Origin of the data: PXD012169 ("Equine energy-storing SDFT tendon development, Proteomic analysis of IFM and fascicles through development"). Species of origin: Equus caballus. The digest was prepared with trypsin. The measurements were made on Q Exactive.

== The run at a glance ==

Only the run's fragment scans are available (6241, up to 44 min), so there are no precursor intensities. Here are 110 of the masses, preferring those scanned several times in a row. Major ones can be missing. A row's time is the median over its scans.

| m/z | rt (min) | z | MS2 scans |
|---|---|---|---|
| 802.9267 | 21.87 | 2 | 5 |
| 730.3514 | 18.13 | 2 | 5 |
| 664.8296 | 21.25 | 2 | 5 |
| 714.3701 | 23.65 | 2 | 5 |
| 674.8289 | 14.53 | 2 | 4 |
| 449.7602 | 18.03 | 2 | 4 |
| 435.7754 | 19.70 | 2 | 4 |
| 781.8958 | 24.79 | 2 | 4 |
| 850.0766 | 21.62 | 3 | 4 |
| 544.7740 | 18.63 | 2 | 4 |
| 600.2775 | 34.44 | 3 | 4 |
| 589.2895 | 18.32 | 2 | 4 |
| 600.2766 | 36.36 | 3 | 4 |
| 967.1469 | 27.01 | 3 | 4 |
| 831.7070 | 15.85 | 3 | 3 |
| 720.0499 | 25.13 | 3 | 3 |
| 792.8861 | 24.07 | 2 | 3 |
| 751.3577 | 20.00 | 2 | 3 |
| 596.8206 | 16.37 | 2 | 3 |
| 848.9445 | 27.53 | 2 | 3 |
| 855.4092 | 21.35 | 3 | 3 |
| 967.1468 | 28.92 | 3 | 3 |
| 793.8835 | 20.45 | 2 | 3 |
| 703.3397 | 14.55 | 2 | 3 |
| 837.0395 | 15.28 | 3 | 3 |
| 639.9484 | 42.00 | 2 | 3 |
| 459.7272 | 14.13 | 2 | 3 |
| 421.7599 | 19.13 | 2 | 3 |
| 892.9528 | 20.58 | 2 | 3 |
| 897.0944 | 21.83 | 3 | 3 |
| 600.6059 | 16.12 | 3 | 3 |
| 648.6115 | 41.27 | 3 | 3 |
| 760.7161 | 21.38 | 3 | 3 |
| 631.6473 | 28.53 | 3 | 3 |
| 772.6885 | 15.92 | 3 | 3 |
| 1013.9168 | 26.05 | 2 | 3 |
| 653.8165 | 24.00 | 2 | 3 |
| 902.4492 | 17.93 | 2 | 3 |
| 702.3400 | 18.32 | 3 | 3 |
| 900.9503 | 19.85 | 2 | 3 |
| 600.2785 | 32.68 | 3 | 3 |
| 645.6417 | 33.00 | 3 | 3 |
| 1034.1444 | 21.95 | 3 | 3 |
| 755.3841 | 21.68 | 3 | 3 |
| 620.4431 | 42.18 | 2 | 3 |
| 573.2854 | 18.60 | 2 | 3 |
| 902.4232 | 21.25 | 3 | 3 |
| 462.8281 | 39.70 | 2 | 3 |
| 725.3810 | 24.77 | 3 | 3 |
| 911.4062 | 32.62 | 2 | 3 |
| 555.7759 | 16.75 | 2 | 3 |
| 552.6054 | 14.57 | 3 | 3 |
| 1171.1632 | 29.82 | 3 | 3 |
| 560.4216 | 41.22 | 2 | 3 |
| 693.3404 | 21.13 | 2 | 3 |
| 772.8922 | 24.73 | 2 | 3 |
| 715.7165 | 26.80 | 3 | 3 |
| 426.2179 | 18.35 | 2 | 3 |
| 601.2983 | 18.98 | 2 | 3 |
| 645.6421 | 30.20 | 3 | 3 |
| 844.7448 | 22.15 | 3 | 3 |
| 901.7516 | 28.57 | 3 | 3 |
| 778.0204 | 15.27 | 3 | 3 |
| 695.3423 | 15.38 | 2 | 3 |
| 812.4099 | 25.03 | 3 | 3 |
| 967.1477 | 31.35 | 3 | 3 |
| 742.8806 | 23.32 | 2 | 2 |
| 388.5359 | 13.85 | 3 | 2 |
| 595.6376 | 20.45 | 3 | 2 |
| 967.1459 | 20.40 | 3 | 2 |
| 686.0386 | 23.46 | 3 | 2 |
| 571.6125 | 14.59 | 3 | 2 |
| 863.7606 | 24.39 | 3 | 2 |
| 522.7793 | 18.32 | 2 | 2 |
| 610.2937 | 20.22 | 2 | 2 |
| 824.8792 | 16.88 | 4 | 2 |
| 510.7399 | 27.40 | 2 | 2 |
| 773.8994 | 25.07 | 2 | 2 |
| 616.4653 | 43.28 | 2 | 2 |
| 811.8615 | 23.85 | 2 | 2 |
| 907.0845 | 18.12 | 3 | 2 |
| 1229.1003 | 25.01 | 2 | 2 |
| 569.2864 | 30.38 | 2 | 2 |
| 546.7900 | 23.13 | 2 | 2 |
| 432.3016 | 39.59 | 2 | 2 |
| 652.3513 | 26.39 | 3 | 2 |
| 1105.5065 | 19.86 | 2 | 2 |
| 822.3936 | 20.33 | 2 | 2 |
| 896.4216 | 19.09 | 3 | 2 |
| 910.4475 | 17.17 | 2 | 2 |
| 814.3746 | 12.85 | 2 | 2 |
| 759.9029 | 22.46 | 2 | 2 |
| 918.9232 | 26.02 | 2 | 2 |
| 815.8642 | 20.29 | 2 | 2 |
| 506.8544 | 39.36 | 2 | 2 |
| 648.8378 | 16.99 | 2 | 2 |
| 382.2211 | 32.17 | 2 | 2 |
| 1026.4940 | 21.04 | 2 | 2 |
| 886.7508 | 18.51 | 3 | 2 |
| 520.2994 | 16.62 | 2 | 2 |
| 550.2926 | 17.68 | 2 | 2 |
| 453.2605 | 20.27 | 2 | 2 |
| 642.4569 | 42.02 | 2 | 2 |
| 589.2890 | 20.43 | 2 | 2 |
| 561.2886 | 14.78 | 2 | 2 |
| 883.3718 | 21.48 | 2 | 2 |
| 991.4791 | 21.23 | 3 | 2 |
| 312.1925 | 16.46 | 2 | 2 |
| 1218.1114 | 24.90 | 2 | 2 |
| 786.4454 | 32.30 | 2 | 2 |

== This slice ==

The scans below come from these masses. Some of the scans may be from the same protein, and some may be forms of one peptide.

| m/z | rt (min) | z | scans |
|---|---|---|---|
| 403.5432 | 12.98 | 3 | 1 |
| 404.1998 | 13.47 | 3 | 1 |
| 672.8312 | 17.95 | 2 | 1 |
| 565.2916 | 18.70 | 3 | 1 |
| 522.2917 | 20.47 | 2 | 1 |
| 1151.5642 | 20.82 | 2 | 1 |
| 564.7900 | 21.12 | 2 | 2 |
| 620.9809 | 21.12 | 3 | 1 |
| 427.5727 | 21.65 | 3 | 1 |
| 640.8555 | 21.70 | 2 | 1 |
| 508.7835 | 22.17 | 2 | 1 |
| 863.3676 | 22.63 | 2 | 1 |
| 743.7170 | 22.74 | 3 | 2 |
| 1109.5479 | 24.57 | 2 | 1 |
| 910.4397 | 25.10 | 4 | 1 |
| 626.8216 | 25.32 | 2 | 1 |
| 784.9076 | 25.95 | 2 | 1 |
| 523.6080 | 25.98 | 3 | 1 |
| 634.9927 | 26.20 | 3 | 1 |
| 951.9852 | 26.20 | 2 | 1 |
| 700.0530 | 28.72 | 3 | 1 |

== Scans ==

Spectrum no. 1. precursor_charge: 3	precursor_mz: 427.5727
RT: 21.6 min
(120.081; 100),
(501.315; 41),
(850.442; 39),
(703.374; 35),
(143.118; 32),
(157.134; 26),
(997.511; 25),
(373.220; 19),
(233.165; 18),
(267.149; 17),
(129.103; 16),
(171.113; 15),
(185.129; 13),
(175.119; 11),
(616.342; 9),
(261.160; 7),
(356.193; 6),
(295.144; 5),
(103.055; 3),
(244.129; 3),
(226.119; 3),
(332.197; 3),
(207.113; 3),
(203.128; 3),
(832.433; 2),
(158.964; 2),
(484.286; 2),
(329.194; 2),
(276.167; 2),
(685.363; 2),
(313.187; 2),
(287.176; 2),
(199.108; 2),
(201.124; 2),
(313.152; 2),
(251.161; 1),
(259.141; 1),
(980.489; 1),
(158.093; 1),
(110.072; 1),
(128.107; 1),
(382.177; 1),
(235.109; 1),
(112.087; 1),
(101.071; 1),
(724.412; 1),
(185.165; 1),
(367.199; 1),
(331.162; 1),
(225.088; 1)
Peaks accounted for: 112.087 [immonium R-NH3] | 120.081 [immonium F] | 143.118 [a2] | 157.134 [int AI-CO] | 158.093 [y1-NH3] | 171.113 [b2] | 175.119 [y1] | 185.129 [int AI] | 199.108 [int PT] | 207.113 [int FS-CO] | 233.165 [int IF-CO] | 235.109 [int FS] | 244.129 [int DK] | 251.161 [y4++] | 259.141 [y2-NH3] | 261.160 [int IF] | 267.149 [int FF-CO] | 276.167 [y2] | 295.144 [int FF] | 313.152 [int SDK-H2O] | 331.162 [int SDK] | 332.197 [int AIF] | 356.193 [y3-NH3] | 373.220 [y3] | 382.177 [int FFS] | 484.286 [y4-NH3] | 501.315 [y4] | 616.342 [y5] | 685.363 [y6-H2O] | 703.374 [y6] | 832.433 [y7-H2O] | 850.442 [y7] | 980.489 [y8-NH3] | 997.511 [y8]
Putative peptide: VAIFFSDKPTR
Confidence in the match: firm, 99%
Protein: Collagen alpha-3(VI) chain (COL6A3, A0A5F5PTP6)

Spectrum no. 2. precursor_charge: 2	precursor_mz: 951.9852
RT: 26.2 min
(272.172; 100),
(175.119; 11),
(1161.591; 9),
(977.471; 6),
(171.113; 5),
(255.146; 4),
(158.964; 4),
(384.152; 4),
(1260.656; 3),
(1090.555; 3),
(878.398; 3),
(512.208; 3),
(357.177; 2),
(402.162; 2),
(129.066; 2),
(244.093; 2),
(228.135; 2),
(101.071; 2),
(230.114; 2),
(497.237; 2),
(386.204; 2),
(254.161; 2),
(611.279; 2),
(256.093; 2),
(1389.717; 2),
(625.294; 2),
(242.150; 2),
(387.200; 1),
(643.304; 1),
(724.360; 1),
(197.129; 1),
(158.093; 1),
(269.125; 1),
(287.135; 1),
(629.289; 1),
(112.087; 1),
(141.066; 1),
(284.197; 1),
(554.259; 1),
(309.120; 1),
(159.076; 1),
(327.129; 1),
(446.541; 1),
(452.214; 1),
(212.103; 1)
Peaks accounted for: 101.071 [immonium Q] | 112.087 [immonium R-NH3] | 129.066 [int GA] | 141.066 [int GT-H2O] | 158.093 [y1-NH3] | 159.076 [int GT] | 171.113 [b2] | 175.119 [y1] | 212.103 [int TQ-H2O] | 228.135 [int QV] | 230.114 [int TQ] | 242.150 [b3] | 244.093 [int GAD] | 254.161 [y2-H2O] | 255.146 [y2-NH3] | 269.125 [int GTQ-H2O] | 272.172 [y2] | 284.197 [int VAI] | 287.135 [int GTQ] | 357.177 [b4] | 386.204 [int GTQV] | 387.200 [y3] | 402.162 [int DGTQ] | 497.237 [b6-H2O] | 625.294 [b7-H2O] | 643.304 [b7] | 724.360 [b8-H2O] | 878.398 [y7] | 977.471 [y8] | 1090.555 [y9] | 1161.591 [y10] | 1260.656 [y11]
Putative peptide: IGADGTQVAIVQFTDDPR
Confidence in the match: firm, 99%
Protein: Collagen alpha-1(XIV) chain (COL14A1, A0A9L0RD15)

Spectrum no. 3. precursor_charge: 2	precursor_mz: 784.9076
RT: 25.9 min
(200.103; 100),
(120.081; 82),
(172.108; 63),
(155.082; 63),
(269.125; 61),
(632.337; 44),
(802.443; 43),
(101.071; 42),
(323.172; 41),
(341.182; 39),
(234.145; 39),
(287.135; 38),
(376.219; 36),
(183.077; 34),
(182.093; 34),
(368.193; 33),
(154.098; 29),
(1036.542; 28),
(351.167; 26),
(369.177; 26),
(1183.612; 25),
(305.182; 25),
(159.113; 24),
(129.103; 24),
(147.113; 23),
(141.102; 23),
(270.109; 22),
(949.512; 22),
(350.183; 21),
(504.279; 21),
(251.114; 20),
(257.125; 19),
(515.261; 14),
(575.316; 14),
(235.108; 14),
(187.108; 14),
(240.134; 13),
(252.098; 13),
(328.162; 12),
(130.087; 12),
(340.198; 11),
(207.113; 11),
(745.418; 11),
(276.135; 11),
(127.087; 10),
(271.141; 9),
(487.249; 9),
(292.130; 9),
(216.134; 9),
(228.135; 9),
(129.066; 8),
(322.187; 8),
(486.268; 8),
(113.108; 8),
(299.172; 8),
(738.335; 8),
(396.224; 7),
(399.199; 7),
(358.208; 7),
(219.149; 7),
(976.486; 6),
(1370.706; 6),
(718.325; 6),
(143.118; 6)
Peaks accounted for: 101.071 [a1] | 120.081 [immonium F] | 129.066 [int GA] | 129.103 [y1-H2O] | 130.087 [y1-NH3] | 147.113 [y1] | 159.113 [int SV-CO] | 172.108 [a2] | 182.093 [b2-H2O] | 183.077 [b2-NH3] | 187.108 [int SV] | 200.103 [b2] | 207.113 [int FS-CO] | 216.134 [y2-H2O] | 228.135 [int GLG] | 234.145 [y2] | 235.108 [int FS] | 257.125 [int GAQ] | 269.125 [b3-H2O] | 270.109 [b3-NH3] | 271.141 [int AQA] | 287.135 [b3] | 292.130 [int SFG] | 299.172 [int GLGA] | 305.182 [y3] | 328.162 [int GAQA] | 358.208 [y4-H2O] | 368.193 [b4-H2O] | 369.177 [b4-NH3] | 376.219 [y4] | 486.268 [y5-H2O] | 487.249 [y5-NH3] | 504.279 [y5] | 515.261 [b5-H2O] | 575.316 [y6] | 632.337 [y7] | 745.418 [y8] | 802.443 [y9] | 949.512 [y10] | 976.486 [b10-H2O] | 1036.542 [y11] | 1183.612 [y12]
Putative peptide: QASVFSFGLGAQAASK
Confidence in the match: firm, 99%
Protein: Collagen alpha-3(VI) chain (COL6A3, A0A5F5PTP6)

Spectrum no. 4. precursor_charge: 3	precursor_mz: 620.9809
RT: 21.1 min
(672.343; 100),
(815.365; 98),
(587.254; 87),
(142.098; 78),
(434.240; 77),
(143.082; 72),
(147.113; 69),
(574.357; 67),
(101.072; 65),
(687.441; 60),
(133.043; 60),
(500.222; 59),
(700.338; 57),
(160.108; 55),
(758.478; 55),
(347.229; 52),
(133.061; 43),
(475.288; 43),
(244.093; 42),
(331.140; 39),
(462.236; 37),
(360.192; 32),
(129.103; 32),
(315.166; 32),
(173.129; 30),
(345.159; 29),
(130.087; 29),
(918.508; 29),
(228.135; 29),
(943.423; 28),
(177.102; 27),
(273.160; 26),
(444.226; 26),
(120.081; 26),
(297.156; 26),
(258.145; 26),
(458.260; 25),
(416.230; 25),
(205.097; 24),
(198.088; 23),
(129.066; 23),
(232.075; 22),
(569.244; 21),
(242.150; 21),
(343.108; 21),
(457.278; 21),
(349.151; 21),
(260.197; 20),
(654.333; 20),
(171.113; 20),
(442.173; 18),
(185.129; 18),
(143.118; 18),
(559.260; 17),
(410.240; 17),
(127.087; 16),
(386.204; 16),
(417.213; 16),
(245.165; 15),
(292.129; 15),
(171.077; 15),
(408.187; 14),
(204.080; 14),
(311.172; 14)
Peaks accounted for: 101.072 [immonium Q] | 129.103 [y1-H2O] | 130.087 [y1-NH3] | 133.043 [immonium C(cam)] | 147.113 [y1] | 185.129 [int AL] | 204.080 [int C(cam)A-CO] | 228.135 [int VQ] | 232.075 [int C(cam)A] | 244.093 [int DQ] | 260.197 [y2] | 297.156 [int VQS-H2O] | 315.166 [int VQS] | 345.159 [int C(cam)AL] | 347.229 [y3] | 408.187 [b8++] | 444.226 [int C(cam)ALV] | 457.278 [y4-H2O] | 458.260 [y4-NH3] | 475.288 [y4] | 500.222 [b5] | 559.260 [a6] | 569.244 [b6-H2O] | 574.357 [y5] | 587.254 [b6] | 672.343 [a7] | 687.441 [y6] | 700.338 [b7] | 758.478 [y7] | 815.365 [b8] | 918.508 [y8] | 943.423 [b9]
Putative peptide: GNRGDSIDQC(cam)ALVQSIK
Confidence in the match: firm, 99%
Protein: Collagen alpha-3(VI) chain (COL6A3, A0A5F5PTP6)

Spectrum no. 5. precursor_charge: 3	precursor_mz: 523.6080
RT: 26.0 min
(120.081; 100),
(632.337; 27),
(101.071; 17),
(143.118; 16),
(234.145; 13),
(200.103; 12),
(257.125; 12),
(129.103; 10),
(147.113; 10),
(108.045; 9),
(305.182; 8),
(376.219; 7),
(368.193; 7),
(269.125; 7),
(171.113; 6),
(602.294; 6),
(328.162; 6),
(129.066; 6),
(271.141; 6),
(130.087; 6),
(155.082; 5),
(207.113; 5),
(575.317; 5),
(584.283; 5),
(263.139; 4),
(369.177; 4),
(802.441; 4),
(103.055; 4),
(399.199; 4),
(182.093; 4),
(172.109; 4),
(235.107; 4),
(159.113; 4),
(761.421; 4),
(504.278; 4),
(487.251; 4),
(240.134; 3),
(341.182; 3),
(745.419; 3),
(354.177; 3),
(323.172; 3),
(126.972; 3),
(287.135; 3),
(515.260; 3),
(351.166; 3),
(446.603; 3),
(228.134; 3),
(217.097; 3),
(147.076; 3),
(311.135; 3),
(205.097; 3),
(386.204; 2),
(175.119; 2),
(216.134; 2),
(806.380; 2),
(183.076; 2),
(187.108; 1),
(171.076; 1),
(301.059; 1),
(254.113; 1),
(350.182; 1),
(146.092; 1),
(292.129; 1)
The same neutral mass as scan 3, at another charge and at about the same time. The peaks in common include scan 3's y2, y3, y4, y5, y6, y7, y8 and y9.
Peaks accounted for: 101.071 [a1] | 120.081 [immonium F] | 129.066 [int GA] | 129.103 [y1-H2O] | 130.087 [y1-NH3] | 143.118 [int GL-CO] | 147.113 [y1] | 159.113 [int SV-CO] | 171.113 [int GL] | 172.109 [a2] | 182.093 [b2-H2O] | 183.076 [b2-NH3] | 187.108 [int SV] | 200.103 [b2] | 205.097 [int FG] | 207.113 [int FS-CO] | 216.134 [y2-H2O] | 217.097 [int FS-H2O] | 228.134 [int GLG] | 234.145 [y2] | 235.107 [int FS] | 257.125 [int GAQ] | 269.125 [b3-H2O] | 271.141 [int AQA] | 287.135 [b3] | 292.129 [int SFG] | 305.182 [y3] | 328.162 [int GAQA] | 368.193 [b4-H2O] | 369.177 [b4-NH3] | 376.219 [y4] | 386.204 [b4] | 487.251 [y5-NH3] | 504.278 [y5] | 515.260 [b5-H2O] | 575.317 [y6] | 602.294 [b6-H2O] | 632.337 [y7] | 745.419 [y8] | 802.441 [y9] | 806.380 [b8-H2O]
Putative peptide: QASVFSFGLGAQAASK
Confidence in the match: firm, 99%
Protein: Collagen alpha-3(VI) chain (COL6A3, A0A5F5PTP6)

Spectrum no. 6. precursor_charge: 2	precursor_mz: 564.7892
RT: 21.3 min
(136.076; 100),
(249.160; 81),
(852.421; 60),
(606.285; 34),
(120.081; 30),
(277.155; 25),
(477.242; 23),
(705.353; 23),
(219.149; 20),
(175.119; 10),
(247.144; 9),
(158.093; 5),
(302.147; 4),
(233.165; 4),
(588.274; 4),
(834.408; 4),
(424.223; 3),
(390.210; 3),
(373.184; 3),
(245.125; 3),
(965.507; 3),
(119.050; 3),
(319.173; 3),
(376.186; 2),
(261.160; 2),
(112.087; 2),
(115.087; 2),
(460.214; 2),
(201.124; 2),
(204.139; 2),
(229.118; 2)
Peaks accounted for: 112.087 [immonium R-NH3] | 120.081 [immonium F] | 136.076 [immonium Y] | 158.093 [y1-NH3] | 175.119 [y1] | 201.124 [int VE-CO] | 219.149 [int FV-CO] | 229.118 [int VE] | 233.165 [int IF-CO] | 245.125 [y2-NH3] | 247.144 [int FV] | 249.160 [a2] | 261.160 [int IF] | 277.155 [b2] | 302.147 [y3-NH3] | 319.173 [y3] | 373.184 [y4-NH3] | 376.186 [int FVE] | 390.210 [y4] | 424.223 [b3] | 460.214 [y5-NH3] | 477.242 [y5] | 588.274 [y6-H2O] | 606.285 [y6] | 705.353 [y7] | 834.408 [y8-H2O] | 852.421 [y8] | 965.507 [y9]
Putative peptide: YIFVESAGSR
Confidence in the match: firm, 99%
Protein: Collagen alpha-3(VI) chain (COL6A3, A0A5F5PTP6)

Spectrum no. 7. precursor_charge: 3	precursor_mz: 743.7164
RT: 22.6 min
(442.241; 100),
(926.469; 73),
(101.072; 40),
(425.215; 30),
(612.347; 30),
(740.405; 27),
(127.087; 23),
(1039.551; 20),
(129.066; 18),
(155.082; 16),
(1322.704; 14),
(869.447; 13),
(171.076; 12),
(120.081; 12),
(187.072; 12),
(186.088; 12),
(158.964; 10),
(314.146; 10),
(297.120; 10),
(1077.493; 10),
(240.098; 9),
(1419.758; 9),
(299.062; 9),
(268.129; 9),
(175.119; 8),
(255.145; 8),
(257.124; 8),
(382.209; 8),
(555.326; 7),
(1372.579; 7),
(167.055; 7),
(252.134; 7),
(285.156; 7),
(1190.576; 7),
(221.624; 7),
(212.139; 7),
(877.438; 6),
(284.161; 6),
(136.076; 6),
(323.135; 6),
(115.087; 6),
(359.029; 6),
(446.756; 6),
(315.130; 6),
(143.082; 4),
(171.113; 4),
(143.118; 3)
Peaks accounted for: 101.072 [a2] | 127.087 [int GP-CO] | 129.066 [b2] | 143.082 [int P(ox)G-CO] | 143.118 [int GL-CO] | 155.082 [int GP] | 171.076 [int P(ox)G] | 171.113 [int GL] | 175.119 [y1] | 186.088 [int QG] | 187.072 [int GE] | 221.624 [y4++] | 240.098 [b3-NH3] | 252.134 [int GPP] | 255.145 [y2-NH3] | 257.124 [b3] | 268.129 [int GPP(ox)] | 284.161 [int P(ox)GL] | 297.120 [b4-NH3] | 314.146 [b4] | 315.130 [int GEQ] | 425.215 [y4-NH3] | 442.241 [y4] | 555.326 [y5] | 612.347 [y6] | 740.405 [y7] | 869.447 [y8] | 926.469 [y9] | 1039.551 [y10] | 1077.493 [b13] | 1190.576 [b14] | 1322.704 [y13] | 1419.758 [y14]
Putative peptide: GAQGPPGSTGPP(ox)GLIGEQGIP(ox)GPR
Confidence in the match: fair, 70%
Protein: Collagen alpha-3(VI) chain (COL6A3, A0A5F5PTP6), if the peptide is right

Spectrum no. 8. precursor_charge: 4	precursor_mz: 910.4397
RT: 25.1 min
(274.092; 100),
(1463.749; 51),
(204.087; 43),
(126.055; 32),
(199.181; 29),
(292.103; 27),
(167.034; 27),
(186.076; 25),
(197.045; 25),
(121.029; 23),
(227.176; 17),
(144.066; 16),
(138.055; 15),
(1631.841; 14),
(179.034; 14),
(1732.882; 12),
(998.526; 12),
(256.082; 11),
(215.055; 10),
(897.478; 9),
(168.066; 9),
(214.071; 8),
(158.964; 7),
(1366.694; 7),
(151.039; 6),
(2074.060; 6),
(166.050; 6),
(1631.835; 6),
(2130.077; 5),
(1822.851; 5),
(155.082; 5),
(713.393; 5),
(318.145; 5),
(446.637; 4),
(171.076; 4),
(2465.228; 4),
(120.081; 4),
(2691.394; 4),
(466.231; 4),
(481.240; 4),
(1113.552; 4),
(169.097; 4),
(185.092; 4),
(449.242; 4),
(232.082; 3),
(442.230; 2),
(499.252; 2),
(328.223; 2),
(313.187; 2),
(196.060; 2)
Peaks accounted for: 120.081 [immonium F] | 138.055 [oxonium HexNAc fragment] | 144.066 [oxonium HexNAc fragment] | 155.082 [int GP] | 168.066 [oxonium HexNAc-2H2O] | 169.097 [int PA] | 185.092 [int PS] | 186.076 [oxonium HexNAc-H2O] | 199.181 [a2] | 204.087 [oxonium HexNAc] | 227.176 [b2] | 274.092 [oxonium NeuAc-H2O] | 292.103 [oxonium NeuAc] | 328.223 [b3] | 442.230 [int PSGVT] | 449.242 [y8++] | 466.231 [int PPGVD] | 713.393 [y6] | 897.478 [y8] | 998.526 [y9] | 1113.552 [y10] | 1366.694 [y13] | 1463.749 [y14] | 1631.841 [y16] | 1732.882 [y17] | 2130.077 [y22] | 2465.228 [y25] | 2691.394 [Y0]
Putative peptide: IITSFGPSGVTPAPPGVDTPSPSRPEK with O-linked sugar of composition HexNAc1Hex1NeuAc2 (+947.323 Da) (unlocalised)
Confidence in the match: good, 90%
Protein: Collagen alpha-3(VI) chain (COL6A3, A0A5F5PTP6)

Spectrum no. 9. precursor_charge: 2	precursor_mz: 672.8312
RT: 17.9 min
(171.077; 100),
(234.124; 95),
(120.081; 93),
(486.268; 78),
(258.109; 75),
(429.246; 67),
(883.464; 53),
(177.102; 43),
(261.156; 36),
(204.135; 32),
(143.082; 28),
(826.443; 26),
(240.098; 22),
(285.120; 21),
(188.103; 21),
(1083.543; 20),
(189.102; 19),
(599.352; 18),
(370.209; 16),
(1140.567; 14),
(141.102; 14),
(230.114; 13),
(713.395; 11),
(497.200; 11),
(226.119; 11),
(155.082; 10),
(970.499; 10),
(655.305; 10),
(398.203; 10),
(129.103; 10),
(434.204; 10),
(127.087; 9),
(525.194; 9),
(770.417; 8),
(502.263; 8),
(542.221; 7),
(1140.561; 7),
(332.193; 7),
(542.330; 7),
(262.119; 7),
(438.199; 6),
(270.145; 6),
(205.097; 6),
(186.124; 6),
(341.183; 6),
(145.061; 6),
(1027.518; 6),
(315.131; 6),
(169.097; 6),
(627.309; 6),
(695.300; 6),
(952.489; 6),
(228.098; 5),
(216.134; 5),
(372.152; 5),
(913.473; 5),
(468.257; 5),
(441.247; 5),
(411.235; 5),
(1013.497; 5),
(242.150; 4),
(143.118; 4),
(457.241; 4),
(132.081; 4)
Peaks accounted for: none made
Putative peptide: not identified

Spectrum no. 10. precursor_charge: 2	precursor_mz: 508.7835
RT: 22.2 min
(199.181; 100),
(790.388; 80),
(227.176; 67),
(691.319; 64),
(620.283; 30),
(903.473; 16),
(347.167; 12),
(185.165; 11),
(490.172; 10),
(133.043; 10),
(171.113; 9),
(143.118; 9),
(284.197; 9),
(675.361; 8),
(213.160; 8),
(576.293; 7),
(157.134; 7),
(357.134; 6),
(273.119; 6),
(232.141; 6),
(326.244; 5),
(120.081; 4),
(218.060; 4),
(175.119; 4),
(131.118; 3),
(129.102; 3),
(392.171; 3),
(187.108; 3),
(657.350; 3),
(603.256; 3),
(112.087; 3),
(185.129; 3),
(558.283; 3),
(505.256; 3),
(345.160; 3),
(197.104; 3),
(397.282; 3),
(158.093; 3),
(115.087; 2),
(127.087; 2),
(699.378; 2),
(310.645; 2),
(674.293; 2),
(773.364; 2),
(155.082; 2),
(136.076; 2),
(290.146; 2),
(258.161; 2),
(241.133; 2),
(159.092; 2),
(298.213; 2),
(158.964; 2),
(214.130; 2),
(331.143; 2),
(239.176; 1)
Peaks accounted for: 112.087 [immonium R-NH3] | 133.043 [immonium C(cam)] | 143.118 [int VA-CO] | 157.134 [int AL-CO] | 171.113 [int VA] | 185.129 [int AL] | 185.165 [int LV-CO] | 199.181 [a2] | 213.160 [int LV] | 214.130 [int GR] | 218.060 [int C(cam)G] | 227.176 [b2] | 273.119 [y2-NH3] | 284.197 [int LVA] | 290.146 [y2] | 310.645 [y5++] | 326.244 [b3] | 331.143 [int LC(cam)G] | 345.160 [int ALC(cam)] | 347.167 [y3] | 397.282 [b4] | 490.172 [y4-NH3] | 603.256 [y5-NH3] | 620.283 [y5] | 674.293 [y6-NH3] | 691.319 [y6] | 773.364 [y7-NH3] | 790.388 [y7] | 903.473 [y8]
Putative peptide: ILVALC(cam)GRD
Confidence in the match: firm, 99%
Protein: Annexin A1 (ANXA1, Q8HZM6)

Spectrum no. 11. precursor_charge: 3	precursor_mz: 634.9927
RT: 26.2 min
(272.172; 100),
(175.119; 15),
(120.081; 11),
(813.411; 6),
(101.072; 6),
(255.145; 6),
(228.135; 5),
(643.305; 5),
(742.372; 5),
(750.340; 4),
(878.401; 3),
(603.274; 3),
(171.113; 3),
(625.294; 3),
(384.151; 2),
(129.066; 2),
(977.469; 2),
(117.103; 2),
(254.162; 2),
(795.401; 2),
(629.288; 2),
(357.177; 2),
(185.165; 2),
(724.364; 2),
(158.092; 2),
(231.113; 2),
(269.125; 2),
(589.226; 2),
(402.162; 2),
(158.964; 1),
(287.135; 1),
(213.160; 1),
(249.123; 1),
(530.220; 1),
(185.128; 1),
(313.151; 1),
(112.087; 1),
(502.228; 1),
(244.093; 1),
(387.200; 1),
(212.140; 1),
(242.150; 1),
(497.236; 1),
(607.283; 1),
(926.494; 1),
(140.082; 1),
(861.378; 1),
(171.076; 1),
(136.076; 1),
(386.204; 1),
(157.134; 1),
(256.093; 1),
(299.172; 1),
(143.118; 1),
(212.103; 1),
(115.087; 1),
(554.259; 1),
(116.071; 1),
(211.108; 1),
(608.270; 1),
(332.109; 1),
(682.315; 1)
Same neutral mass as scan 2, in a different charge state and at about the same time. The peaks in common include scan 2's b3, b4, b7, y1, y2, y3, y7 and y8.
Peaks accounted for: 101.072 [immonium Q] | 112.087 [immonium R-NH3] | 120.081 [immonium F] | 129.066 [int GA] | 143.118 [a2] | 157.134 [int AI-CO] | 158.092 [y1-NH3] | 171.113 [b2] | 175.119 [y1] | 185.128 [int AI] | 185.165 [int IV-CO] | 213.160 [int IV] | 228.135 [int QV] | 231.113 [int FT-H2O] | 242.150 [b3] | 244.093 [int GAD] | 249.123 [int FT] | 254.162 [y2-H2O] | 255.145 [y2-NH3] | 269.125 [int GTQ-H2O] | 272.172 [y2] | 287.135 [int GTQ] | 299.172 [int QVA] | 332.109 [int TDD] | 357.177 [b4] | 386.204 [int GTQV] | 387.200 [y3] | 402.162 [int DGTQ] | 497.236 [b6-H2O] | 502.228 [y4] | 603.274 [y5] | 625.294 [b7-H2O] | 643.305 [b7] | 724.364 [b8-H2O] | 742.372 [b8] | 750.340 [y6] | 795.401 [b9-H2O] | 813.411 [b9] | 861.378 [y7-NH3] | 878.401 [y7] | 926.494 [b10] | 977.469 [y8]
Putative peptide: IGADGTQVAIVQFTDDPR
Confidence in the match: firm, 99%
Protein: Collagen alpha-1(XIV) chain (COL14A1, A0A9L0RD15)

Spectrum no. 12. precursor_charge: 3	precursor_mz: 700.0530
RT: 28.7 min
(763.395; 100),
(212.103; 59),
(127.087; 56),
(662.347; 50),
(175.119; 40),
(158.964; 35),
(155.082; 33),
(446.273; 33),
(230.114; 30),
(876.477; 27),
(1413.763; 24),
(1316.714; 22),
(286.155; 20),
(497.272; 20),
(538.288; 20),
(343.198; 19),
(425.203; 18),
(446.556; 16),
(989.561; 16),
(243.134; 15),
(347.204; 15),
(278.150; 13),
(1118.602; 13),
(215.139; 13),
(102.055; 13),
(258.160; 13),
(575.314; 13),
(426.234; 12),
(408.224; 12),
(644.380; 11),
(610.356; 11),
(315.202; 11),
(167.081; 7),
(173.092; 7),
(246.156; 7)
Peaks accounted for: 102.055 [immonium E] | 127.087 [int GP-CO] | 155.082 [int GP] | 173.092 [int AT] | 175.119 [y1] | 212.103 [b3-H2O] | 215.139 [int TI] | 230.114 [b3] | 243.134 [int EL] | 246.156 [y2] | 315.202 [a4] | 343.198 [b4] | 347.204 [y3] | 425.203 [int PPTE] | 446.273 [y4] | 497.272 [b6-H2O] | 538.288 [int PPTEL] | 575.314 [y5] | 610.356 [b7-H2O] | 662.347 [y6] | 763.395 [y7] | 876.477 [y8] | 989.561 [y9] | 1118.602 [y10] | 1316.714 [y12] | 1413.763 [y13]
Putative peptide: ASALATIGPPTELITSEVTAR
Confidence in the match: firm, 99%
Protein: Collagen alpha-1(XIV) chain (COL14A1, A0A9L0RD15)

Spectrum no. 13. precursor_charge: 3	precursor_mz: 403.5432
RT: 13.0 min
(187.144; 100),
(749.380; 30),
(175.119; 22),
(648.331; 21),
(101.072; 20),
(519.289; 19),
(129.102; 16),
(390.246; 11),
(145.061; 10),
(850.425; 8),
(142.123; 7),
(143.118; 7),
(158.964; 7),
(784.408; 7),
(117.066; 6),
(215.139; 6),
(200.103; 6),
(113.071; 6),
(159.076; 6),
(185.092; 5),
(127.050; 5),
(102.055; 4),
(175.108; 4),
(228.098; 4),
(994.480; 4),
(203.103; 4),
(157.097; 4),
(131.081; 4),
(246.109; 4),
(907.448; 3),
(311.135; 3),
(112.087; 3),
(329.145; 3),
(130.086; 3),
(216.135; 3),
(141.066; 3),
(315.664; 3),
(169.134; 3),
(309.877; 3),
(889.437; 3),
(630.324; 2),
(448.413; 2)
Peaks accounted for: 102.055 [immonium E] | 112.087 [immonium R-NH3] | 117.066 [int SG-CO] | 127.050 [int SG-H2O] | 131.081 [int GT-CO] | 141.066 [int GT-H2O] | 145.061 [int SG] | 159.076 [int GT] | 175.108 [int TT-CO] | 175.119 [y1] | 185.092 [int TT-H2O] | 187.144 [a2] | 203.103 [int TT] | 215.139 [b2] | 216.135 [int SK] | 228.098 [int SGT-H2O] | 246.109 [int SGT] | 315.664 [y5-H2O++] | 390.246 [y3] | 519.289 [y4] | 630.324 [y5-H2O] | 648.331 [y5] | 749.380 [y6] | 850.425 [y7] | 889.437 [y8-H2O] | 907.448 [y8] | 994.480 [y9]
Putative peptide: TLSGTTEESKR
Confidence in the match: firm, 99%
Protein: a variant or close relative of Collagen alpha-3(VI) chain (COL6A3, A0A5F5PTP6)

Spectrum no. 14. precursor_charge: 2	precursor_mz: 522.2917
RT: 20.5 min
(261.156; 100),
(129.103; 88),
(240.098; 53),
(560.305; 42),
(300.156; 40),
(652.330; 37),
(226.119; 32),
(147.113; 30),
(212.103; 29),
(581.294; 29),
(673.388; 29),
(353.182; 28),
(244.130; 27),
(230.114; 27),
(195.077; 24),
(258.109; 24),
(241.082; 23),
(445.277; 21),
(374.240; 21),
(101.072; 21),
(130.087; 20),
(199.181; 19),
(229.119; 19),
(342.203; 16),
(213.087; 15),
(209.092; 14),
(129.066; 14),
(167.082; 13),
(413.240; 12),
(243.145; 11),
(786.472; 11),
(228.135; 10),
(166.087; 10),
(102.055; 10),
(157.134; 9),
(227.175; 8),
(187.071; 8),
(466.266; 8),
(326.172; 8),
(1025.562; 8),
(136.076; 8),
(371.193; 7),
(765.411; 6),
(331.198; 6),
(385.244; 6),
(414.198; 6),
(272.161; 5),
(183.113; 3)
Peaks accounted for: 101.072 [a1] | 102.055 [immonium E] | 129.103 [y1-H2O] | 130.087 [y1-NH3] | 147.113 [y1] | 187.071 [int DA] | 199.181 [int II-CO] | 227.175 [int II] | 228.135 [int IN] | 229.119 [int ID] | 230.114 [a2] | 240.098 [b2-H2O] | 241.082 [b2-NH3] | 243.145 [y2-H2O] | 244.130 [y2-NH3] | 258.109 [b2] | 261.156 [y2] | 300.156 [int IDA] | 342.203 [int IID] | 353.182 [b3-H2O] | 371.193 [b3] | 374.240 [y3] | 413.240 [int IIDA] | 414.198 [int DAIN] | 445.277 [y4] | 466.266 [b4-H2O] | 560.305 [y5] | 581.294 [b5-H2O] | 652.330 [b6-H2O] | 673.388 [y6] | 765.411 [b7-H2O] | 786.472 [y7]
Putative peptide: QEIIDAINK
Confidence in the match: firm, 99%
Protein: Collagen alpha-3(VI) chain (COL6A3, A0A5F5PTP6)

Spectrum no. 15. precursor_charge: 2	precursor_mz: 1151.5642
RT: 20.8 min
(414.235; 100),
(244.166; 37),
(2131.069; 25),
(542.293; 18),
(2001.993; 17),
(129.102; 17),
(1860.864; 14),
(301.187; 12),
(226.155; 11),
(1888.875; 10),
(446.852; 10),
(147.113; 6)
Peaks accounted for: 129.102 [y1-H2O] | 147.113 [y1] | 226.155 [y2-H2O] | 244.166 [y2] | 301.187 [y3] | 414.235 [y4] | 1888.875 [b21]
Putative peptide: AGMP(ox)GPPGPVGPKGENGSVGEP(ox)GPK
Confidence in the match: speculative, 15%
Close rivals: AGMPGPP(ox)GPVGPKGENGSVGEP(ox)GPK - speculative, 15%
These differ only in where the modification sits.
Protein: Surfactant protein D (SFTPD, A0A9L0SW71), if the peptide is right

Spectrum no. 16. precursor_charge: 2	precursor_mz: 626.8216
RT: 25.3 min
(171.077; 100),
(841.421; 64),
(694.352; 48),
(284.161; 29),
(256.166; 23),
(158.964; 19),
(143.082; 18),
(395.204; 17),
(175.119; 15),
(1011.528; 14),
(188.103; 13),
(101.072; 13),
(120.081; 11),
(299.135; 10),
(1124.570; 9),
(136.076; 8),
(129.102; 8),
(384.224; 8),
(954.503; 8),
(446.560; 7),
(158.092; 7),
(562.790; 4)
Peaks accounted for: 101.072 [a2] | 120.081 [immonium F] | 136.076 [immonium Y] | 143.082 [int P(ox)G-CO] | 158.092 [y1-NH3] | 171.077 [int P(ox)G] | 175.119 [y1] | 284.161 [int P(ox)GI] | 299.135 [b4] | 395.204 [y3] | 562.790 [y10++] | 694.352 [y6] | 841.421 [y7] | 954.503 [y8] | 1011.528 [y9] | 1124.570 [y10]
Putative peptide: GAP(ox)GIFGLEGYR
Confidence in the match: good, 90%
Protein: Collagen type IV alpha 2 chain (COL4A2, F6Q0M8)

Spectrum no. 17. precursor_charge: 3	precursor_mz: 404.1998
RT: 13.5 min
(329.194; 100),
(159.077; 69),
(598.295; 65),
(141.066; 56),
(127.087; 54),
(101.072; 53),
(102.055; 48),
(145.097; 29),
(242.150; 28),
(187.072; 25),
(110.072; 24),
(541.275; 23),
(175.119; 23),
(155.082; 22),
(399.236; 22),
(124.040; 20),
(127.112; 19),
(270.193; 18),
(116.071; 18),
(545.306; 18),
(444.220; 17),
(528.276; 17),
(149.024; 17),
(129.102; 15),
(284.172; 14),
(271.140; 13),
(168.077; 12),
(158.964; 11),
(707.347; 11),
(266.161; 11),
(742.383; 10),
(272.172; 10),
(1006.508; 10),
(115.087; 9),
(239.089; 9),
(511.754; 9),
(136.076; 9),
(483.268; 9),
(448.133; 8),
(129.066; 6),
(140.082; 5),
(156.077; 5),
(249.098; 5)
Peaks accounted for: 101.072 [immonium Q] | 102.055 [immonium E] | 159.077 [a2] | 175.119 [y1] | 187.072 [b2] | 271.140 [y5++] | 272.172 [y2] | 329.194 [y3] | 444.220 [y4] | 541.275 [y5] | 598.295 [y6] | 1006.508 [y10-H2O]
Putative peptide: GEQGP(ox)KGPDGPR
Confidence in the match: tentative, 45%
Protein: Collagen alpha-1(XIV) chain (COL14A1, A0A9L0RD15), if the peptide is right

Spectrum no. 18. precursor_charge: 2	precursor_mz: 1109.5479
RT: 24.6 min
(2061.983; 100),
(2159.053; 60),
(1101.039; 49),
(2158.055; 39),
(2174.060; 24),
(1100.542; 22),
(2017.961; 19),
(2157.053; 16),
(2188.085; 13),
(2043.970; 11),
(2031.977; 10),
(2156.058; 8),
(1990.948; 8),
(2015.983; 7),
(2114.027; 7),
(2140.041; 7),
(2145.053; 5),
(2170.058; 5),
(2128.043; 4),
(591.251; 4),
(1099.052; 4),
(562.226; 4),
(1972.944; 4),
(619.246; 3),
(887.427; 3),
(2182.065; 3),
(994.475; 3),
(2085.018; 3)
Peaks accounted for: none made
Putative peptide: unidentified

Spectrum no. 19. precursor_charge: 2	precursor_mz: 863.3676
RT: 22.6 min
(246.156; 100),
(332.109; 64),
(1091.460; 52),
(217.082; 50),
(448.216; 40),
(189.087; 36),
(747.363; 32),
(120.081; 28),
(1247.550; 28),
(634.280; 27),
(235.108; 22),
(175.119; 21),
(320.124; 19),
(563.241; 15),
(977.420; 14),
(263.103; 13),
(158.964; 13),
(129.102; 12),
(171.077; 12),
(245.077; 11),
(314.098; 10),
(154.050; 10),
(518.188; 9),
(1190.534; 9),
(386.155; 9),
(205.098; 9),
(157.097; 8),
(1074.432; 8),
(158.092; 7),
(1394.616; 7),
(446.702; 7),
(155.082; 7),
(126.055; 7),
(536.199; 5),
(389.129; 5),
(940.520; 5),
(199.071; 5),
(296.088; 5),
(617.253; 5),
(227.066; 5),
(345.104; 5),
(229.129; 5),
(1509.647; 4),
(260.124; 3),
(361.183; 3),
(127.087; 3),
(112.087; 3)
Peaks accounted for: 112.087 [immonium R-NH3] | 120.081 [immonium F] | 129.102 [int GV-CO] | 157.097 [int GV] | 158.092 [y1-NH3] | 175.119 [y1] | 189.087 [a2] | 199.071 [b2-H2O] | 205.098 [int FG] | 217.082 [b2] | 227.066 [int ED-H2O] | 229.129 [y2-NH3] | 235.108 [int DF-CO] | 245.077 [int ED] | 246.156 [y2] | 263.103 [int DF] | 314.098 [b3-H2O] | 320.124 [int DFG] | 332.109 [b3] | 345.104 [int NDD] | 361.183 [y3] | 389.129 [int ADSD] | 448.216 [y4] | 518.188 [b5-H2O] | 536.199 [b5] | 563.241 [y5] | 617.253 [b6-H2O] | 634.280 [y6] | 747.363 [y7] | 977.420 [y9] | 1074.432 [b10-H2O] | 1091.460 [y10] | 1190.534 [y11] | 1247.550 [y12] | 1394.616 [y13] | 1509.647 [y14]
Putative peptide: SEDFGVNDDLADSDAR
Confidence in the match: firm, 99%
Protein: Annexin A1 (ANXA1, Q8HZM6)

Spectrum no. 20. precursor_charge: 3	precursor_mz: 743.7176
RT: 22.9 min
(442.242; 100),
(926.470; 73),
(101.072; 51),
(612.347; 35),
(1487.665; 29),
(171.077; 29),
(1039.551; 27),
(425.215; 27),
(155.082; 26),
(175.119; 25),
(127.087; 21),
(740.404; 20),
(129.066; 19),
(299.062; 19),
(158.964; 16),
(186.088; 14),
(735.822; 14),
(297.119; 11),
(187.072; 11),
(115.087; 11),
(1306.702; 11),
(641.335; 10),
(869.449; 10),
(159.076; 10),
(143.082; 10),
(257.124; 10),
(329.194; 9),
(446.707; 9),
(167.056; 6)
Peaks accounted for: 101.072 [a2] | 127.087 [int GP-CO] | 129.066 [b2] | 143.082 [int P(ox)G-CO] | 155.082 [int GP] | 159.076 [int TG] | 171.077 [int P(ox)G] | 175.119 [y1] | 186.088 [int QG] | 187.072 [int GE] | 257.124 [b3] | 297.119 [b4-NH3] | 329.194 [y3] | 425.215 [y4-NH3] | 442.242 [y4] | 612.347 [y6] | 740.404 [y7] | 869.449 [y8] | 926.470 [y9] | 1039.551 [y10] | 1306.702 [y13]
Putative peptide: GAQGPP(ox)GSTGPPGLIGEQGIP(ox)GPR
Confidence in the match: speculative, 25%
Close rivals: GAQGPPGSTGPP(ox)GLIGEQGIP(ox)GPR - speculative, 10%
These differ only in where the modification sits.
Protein: Collagen alpha-3(VI) chain (COL6A3, A0A5F5PTP6), if the peptide is right

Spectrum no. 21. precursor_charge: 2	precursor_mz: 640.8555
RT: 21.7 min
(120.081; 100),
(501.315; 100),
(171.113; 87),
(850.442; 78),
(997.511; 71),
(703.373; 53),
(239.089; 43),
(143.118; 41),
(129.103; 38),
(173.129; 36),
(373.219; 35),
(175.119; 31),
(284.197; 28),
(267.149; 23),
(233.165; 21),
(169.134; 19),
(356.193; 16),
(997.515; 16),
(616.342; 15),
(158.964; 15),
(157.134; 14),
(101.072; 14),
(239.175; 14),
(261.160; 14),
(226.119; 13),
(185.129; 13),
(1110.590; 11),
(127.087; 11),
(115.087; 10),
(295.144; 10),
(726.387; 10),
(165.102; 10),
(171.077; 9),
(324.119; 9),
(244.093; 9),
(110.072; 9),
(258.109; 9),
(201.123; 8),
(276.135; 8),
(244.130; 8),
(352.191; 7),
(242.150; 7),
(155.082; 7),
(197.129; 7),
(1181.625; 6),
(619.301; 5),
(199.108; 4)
The same neutral mass as scan 1, at another charge and at about the same time. The peaks in common include that scan's b2, y1, y3, y4, y5, y6, y7 and y8.
Peaks accounted for: 120.081 [immonium F] | 143.118 [a2] | 157.134 [int AI-CO] | 171.113 [b2] | 175.119 [y1] | 185.129 [int AI] | 199.108 [int PT] | 233.165 [int IF-CO] | 244.130 [int DK] | 261.160 [int IF] | 267.149 [int FF-CO] | 284.197 [b3] | 295.144 [int FF] | 352.191 [y6++] | 356.193 [y3-NH3] | 373.219 [y3] | 501.315 [y4] | 616.342 [y5] | 703.373 [y6] | 850.442 [y7] | 997.511 [y8] | 1110.590 [y9] | 1181.625 [y10]
Putative peptide: VAIFFSDKPTR
Confidence in the match: firm, 99%
Protein: Collagen alpha-3(VI) chain (COL6A3, A0A5F5PTP6)

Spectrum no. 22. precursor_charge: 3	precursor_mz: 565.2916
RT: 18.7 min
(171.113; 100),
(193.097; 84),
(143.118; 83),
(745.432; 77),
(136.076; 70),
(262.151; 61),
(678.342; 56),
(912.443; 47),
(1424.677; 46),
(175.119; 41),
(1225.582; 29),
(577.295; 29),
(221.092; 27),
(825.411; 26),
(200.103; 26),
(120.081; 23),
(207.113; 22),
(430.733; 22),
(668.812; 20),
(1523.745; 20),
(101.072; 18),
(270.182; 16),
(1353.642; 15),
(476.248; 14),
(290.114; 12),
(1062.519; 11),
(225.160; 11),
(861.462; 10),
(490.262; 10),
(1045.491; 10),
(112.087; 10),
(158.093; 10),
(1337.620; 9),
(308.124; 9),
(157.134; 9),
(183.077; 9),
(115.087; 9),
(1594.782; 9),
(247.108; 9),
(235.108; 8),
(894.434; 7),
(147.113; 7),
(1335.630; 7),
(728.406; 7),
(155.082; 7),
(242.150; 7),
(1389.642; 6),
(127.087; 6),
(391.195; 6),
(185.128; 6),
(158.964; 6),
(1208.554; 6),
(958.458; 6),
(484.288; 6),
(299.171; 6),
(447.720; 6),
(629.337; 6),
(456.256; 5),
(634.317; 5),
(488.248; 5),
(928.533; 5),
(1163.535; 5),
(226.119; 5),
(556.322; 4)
Peaks accounted for: 101.072 [immonium Q] | 112.087 [immonium R-NH3] | 136.076 [immonium Y] | 143.118 [a2] | 158.093 [y1-NH3] | 171.113 [b2] | 175.119 [y1] | 200.103 [int AQ] | 242.150 [int AVA] | 262.151 [y2] | 270.182 [b3] | 299.171 [int VAQ] | 391.195 [y3] | 430.733 [y7++] | 484.288 [int VRVE] | 488.248 [y8++] | 490.262 [y4] | 629.337 [y5-NH3] | 668.812 [y11-NH3++] | 728.406 [y6-NH3] | 745.432 [y6] | 958.458 [y8-NH3] | 1045.491 [y9-NH3] | 1062.519 [y9] | 1208.554 [y10-NH3] | 1225.582 [y10] | 1335.630 [y11-H2O] | 1353.642 [y11] | 1424.677 [y12] | 1523.745 [y13] | 1594.782 [y14]
Putative peptide: VAVAQYSDDVRVESR
Confidence in the match: firm, 99%
Protein: Collagen alpha-3(VI) chain (COL6A3, A0A5F5PTP6)

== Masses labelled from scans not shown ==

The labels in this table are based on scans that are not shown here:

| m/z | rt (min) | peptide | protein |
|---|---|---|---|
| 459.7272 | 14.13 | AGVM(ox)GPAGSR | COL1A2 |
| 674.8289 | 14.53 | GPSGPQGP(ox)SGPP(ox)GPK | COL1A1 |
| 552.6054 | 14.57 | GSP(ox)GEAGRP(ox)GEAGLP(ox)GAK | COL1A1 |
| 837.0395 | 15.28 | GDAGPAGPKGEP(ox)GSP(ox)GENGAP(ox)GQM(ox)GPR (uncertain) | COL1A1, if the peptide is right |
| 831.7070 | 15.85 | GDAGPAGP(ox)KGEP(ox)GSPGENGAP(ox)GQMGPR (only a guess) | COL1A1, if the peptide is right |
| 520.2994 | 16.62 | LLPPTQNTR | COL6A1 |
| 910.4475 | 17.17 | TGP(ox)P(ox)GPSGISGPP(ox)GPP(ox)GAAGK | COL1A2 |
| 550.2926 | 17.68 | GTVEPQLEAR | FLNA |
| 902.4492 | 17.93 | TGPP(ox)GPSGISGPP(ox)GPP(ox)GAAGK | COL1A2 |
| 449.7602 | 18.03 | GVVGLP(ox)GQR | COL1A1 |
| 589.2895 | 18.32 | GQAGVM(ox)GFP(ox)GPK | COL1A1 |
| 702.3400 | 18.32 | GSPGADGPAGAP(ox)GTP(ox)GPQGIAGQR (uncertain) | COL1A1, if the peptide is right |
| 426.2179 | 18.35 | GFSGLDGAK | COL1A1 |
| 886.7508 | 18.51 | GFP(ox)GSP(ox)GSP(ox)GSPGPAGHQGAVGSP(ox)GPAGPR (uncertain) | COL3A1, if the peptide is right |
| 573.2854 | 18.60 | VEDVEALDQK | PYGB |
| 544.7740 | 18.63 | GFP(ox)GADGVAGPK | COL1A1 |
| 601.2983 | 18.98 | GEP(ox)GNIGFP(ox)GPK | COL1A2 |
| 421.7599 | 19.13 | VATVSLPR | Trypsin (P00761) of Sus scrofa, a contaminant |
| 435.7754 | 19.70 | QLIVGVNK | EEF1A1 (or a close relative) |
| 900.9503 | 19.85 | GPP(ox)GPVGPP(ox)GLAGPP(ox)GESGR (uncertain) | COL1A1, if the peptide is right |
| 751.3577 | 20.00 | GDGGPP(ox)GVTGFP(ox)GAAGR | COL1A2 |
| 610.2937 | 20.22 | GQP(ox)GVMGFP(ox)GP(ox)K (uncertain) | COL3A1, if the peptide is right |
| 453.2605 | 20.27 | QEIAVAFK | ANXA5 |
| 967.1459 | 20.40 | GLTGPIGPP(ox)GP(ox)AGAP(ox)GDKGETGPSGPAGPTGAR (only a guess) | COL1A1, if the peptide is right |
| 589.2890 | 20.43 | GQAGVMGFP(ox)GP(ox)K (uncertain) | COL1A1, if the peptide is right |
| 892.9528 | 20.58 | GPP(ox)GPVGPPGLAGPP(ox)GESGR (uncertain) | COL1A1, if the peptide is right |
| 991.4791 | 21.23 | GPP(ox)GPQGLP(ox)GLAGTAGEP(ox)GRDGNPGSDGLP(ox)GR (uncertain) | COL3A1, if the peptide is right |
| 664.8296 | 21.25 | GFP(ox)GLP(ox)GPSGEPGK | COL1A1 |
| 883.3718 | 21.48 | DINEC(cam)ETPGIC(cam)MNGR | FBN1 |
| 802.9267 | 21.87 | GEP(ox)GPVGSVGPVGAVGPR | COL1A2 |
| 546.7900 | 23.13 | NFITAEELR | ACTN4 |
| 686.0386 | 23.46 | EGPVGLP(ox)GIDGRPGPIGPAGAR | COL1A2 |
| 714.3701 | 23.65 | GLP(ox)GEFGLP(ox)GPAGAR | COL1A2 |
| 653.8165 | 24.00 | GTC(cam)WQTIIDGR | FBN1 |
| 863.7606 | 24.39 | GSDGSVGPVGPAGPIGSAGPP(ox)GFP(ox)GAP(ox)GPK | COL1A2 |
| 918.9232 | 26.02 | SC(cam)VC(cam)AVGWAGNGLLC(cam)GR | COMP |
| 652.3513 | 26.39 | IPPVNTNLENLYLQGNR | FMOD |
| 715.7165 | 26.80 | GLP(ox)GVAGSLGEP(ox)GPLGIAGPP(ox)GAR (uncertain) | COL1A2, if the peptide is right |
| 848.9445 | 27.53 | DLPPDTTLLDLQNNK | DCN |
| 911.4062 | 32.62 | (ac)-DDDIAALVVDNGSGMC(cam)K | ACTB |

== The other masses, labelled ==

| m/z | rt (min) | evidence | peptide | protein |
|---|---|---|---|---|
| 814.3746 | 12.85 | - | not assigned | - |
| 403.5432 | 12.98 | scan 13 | TLSGTTEESKR | a variant or close relative of COL6A3 |
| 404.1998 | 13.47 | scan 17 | GEQGP(ox)KGPDGPR (only a guess) | COL14A1, if the peptide is right |
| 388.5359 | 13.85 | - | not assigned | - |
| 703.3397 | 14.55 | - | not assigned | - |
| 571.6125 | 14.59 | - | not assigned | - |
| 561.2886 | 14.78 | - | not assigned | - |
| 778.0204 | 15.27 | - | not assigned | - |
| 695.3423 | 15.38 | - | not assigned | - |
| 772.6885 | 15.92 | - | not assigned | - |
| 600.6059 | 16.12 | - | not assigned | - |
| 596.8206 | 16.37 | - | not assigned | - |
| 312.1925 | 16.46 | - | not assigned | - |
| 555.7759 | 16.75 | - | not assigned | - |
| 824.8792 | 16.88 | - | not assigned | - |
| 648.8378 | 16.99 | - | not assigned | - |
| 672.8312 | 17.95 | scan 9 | not assigned | - |
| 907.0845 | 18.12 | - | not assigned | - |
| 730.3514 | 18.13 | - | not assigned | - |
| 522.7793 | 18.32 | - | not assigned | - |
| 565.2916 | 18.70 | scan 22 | VAVAQYSDDVRVESR | COL6A3 |
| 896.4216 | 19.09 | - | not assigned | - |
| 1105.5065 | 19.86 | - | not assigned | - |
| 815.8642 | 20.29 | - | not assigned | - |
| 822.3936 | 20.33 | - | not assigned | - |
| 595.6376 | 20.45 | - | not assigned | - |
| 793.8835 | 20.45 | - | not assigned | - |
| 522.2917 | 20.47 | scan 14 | QEIIDAINK | COL6A3 |
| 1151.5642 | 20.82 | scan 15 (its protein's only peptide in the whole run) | AGMP(ox)GPPGPVGPKGENGSVGEP(ox)GPK (only a guess) | SFTPD, if the peptide is right (rests on one peptide) |
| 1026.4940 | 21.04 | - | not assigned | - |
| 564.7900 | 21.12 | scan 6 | YIFVESAGSR | COL6A3 |
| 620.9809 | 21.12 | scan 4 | GNRGDSIDQC(cam)ALVQSIK | COL6A3 |
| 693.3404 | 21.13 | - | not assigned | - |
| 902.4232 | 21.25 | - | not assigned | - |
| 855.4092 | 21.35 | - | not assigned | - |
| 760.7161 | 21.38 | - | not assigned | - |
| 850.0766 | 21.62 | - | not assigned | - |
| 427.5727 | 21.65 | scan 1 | VAIFFSDKPTR | COL6A3 |
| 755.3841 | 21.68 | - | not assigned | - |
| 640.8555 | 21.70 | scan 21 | VAIFFSDKPTR | COL6A3 |
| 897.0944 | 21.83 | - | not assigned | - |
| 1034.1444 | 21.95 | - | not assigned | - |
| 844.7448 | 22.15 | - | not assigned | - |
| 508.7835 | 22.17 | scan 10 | ILVALC(cam)GRD | ANXA1 |
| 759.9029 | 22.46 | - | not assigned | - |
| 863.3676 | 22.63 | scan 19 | SEDFGVNDDLADSDAR | ANXA1 |
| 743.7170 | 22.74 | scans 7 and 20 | GAQGPPGSTGPP(ox)GLIGEQGIP(ox)GPR (uncertain) | COL6A3, if the peptide is right |
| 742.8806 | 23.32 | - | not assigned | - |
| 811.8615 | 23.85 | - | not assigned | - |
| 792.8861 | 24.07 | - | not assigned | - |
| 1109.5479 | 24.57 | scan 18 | not assigned | - |
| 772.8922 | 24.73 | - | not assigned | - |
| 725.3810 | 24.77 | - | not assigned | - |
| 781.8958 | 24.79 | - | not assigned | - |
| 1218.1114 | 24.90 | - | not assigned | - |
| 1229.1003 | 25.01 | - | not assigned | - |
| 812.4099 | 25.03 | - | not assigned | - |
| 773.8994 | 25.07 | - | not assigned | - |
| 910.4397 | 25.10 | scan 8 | IITSFGPSGVTPAPPGVDTPSPSRPEK and O-linked sugar of composition HexNAc1Hex1NeuAc2 (+947.323 Da), position not fixed by the fragments | COL6A3 |
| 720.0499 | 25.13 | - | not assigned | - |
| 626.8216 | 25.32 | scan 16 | GAP(ox)GIFGLEGYR | COL4A2 |
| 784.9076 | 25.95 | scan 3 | QASVFSFGLGAQAASK | COL6A3 |
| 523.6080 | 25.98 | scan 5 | QASVFSFGLGAQAASK | COL6A3 |
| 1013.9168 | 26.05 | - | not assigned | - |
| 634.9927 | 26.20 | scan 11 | IGADGTQVAIVQFTDDPR | COL14A1 |
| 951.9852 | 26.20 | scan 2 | IGADGTQVAIVQFTDDPR | COL14A1 |
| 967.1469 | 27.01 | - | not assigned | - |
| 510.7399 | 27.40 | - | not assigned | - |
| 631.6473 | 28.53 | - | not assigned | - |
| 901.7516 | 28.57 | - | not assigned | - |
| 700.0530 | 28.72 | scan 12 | ASALATIGPPTELITSEVTAR | COL14A1 |
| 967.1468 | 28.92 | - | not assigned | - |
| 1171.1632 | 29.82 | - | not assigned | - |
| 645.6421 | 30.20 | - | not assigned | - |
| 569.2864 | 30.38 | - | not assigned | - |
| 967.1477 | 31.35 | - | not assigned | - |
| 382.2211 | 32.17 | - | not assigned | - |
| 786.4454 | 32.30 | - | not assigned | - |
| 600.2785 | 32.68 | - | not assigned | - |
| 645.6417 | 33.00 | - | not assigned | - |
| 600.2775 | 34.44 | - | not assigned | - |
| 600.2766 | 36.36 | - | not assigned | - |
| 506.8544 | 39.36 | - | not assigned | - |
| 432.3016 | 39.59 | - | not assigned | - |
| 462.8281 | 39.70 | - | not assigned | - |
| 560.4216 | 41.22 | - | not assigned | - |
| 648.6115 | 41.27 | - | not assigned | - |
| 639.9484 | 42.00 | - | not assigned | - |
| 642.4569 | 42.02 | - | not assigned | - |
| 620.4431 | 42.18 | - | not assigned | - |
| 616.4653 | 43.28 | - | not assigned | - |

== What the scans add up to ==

- Scans 1, 3, 4, 5, 6, 8, 13, 14, 21 and 22: 8 peptides of Collagen alpha-3(VI) chain (COL6A3, A0A5F5PTP6) or of its close relatives. Scans 7 and 20 may belong here too.
- Scans 2, 11 and 12: 2 peptides of Collagen alpha-1(XIV) chain (COL14A1, A0A9L0RD15). These scans cover residues 347-367 and 1065-1082 of its 1796 residues. Scan 17 may belong here too.
- Scans 10 and 19: 2 peptides of Annexin A1 (ANXA1, Q8HZM6). These scans cover residues 189-204 and 338-346 of its 346 residues.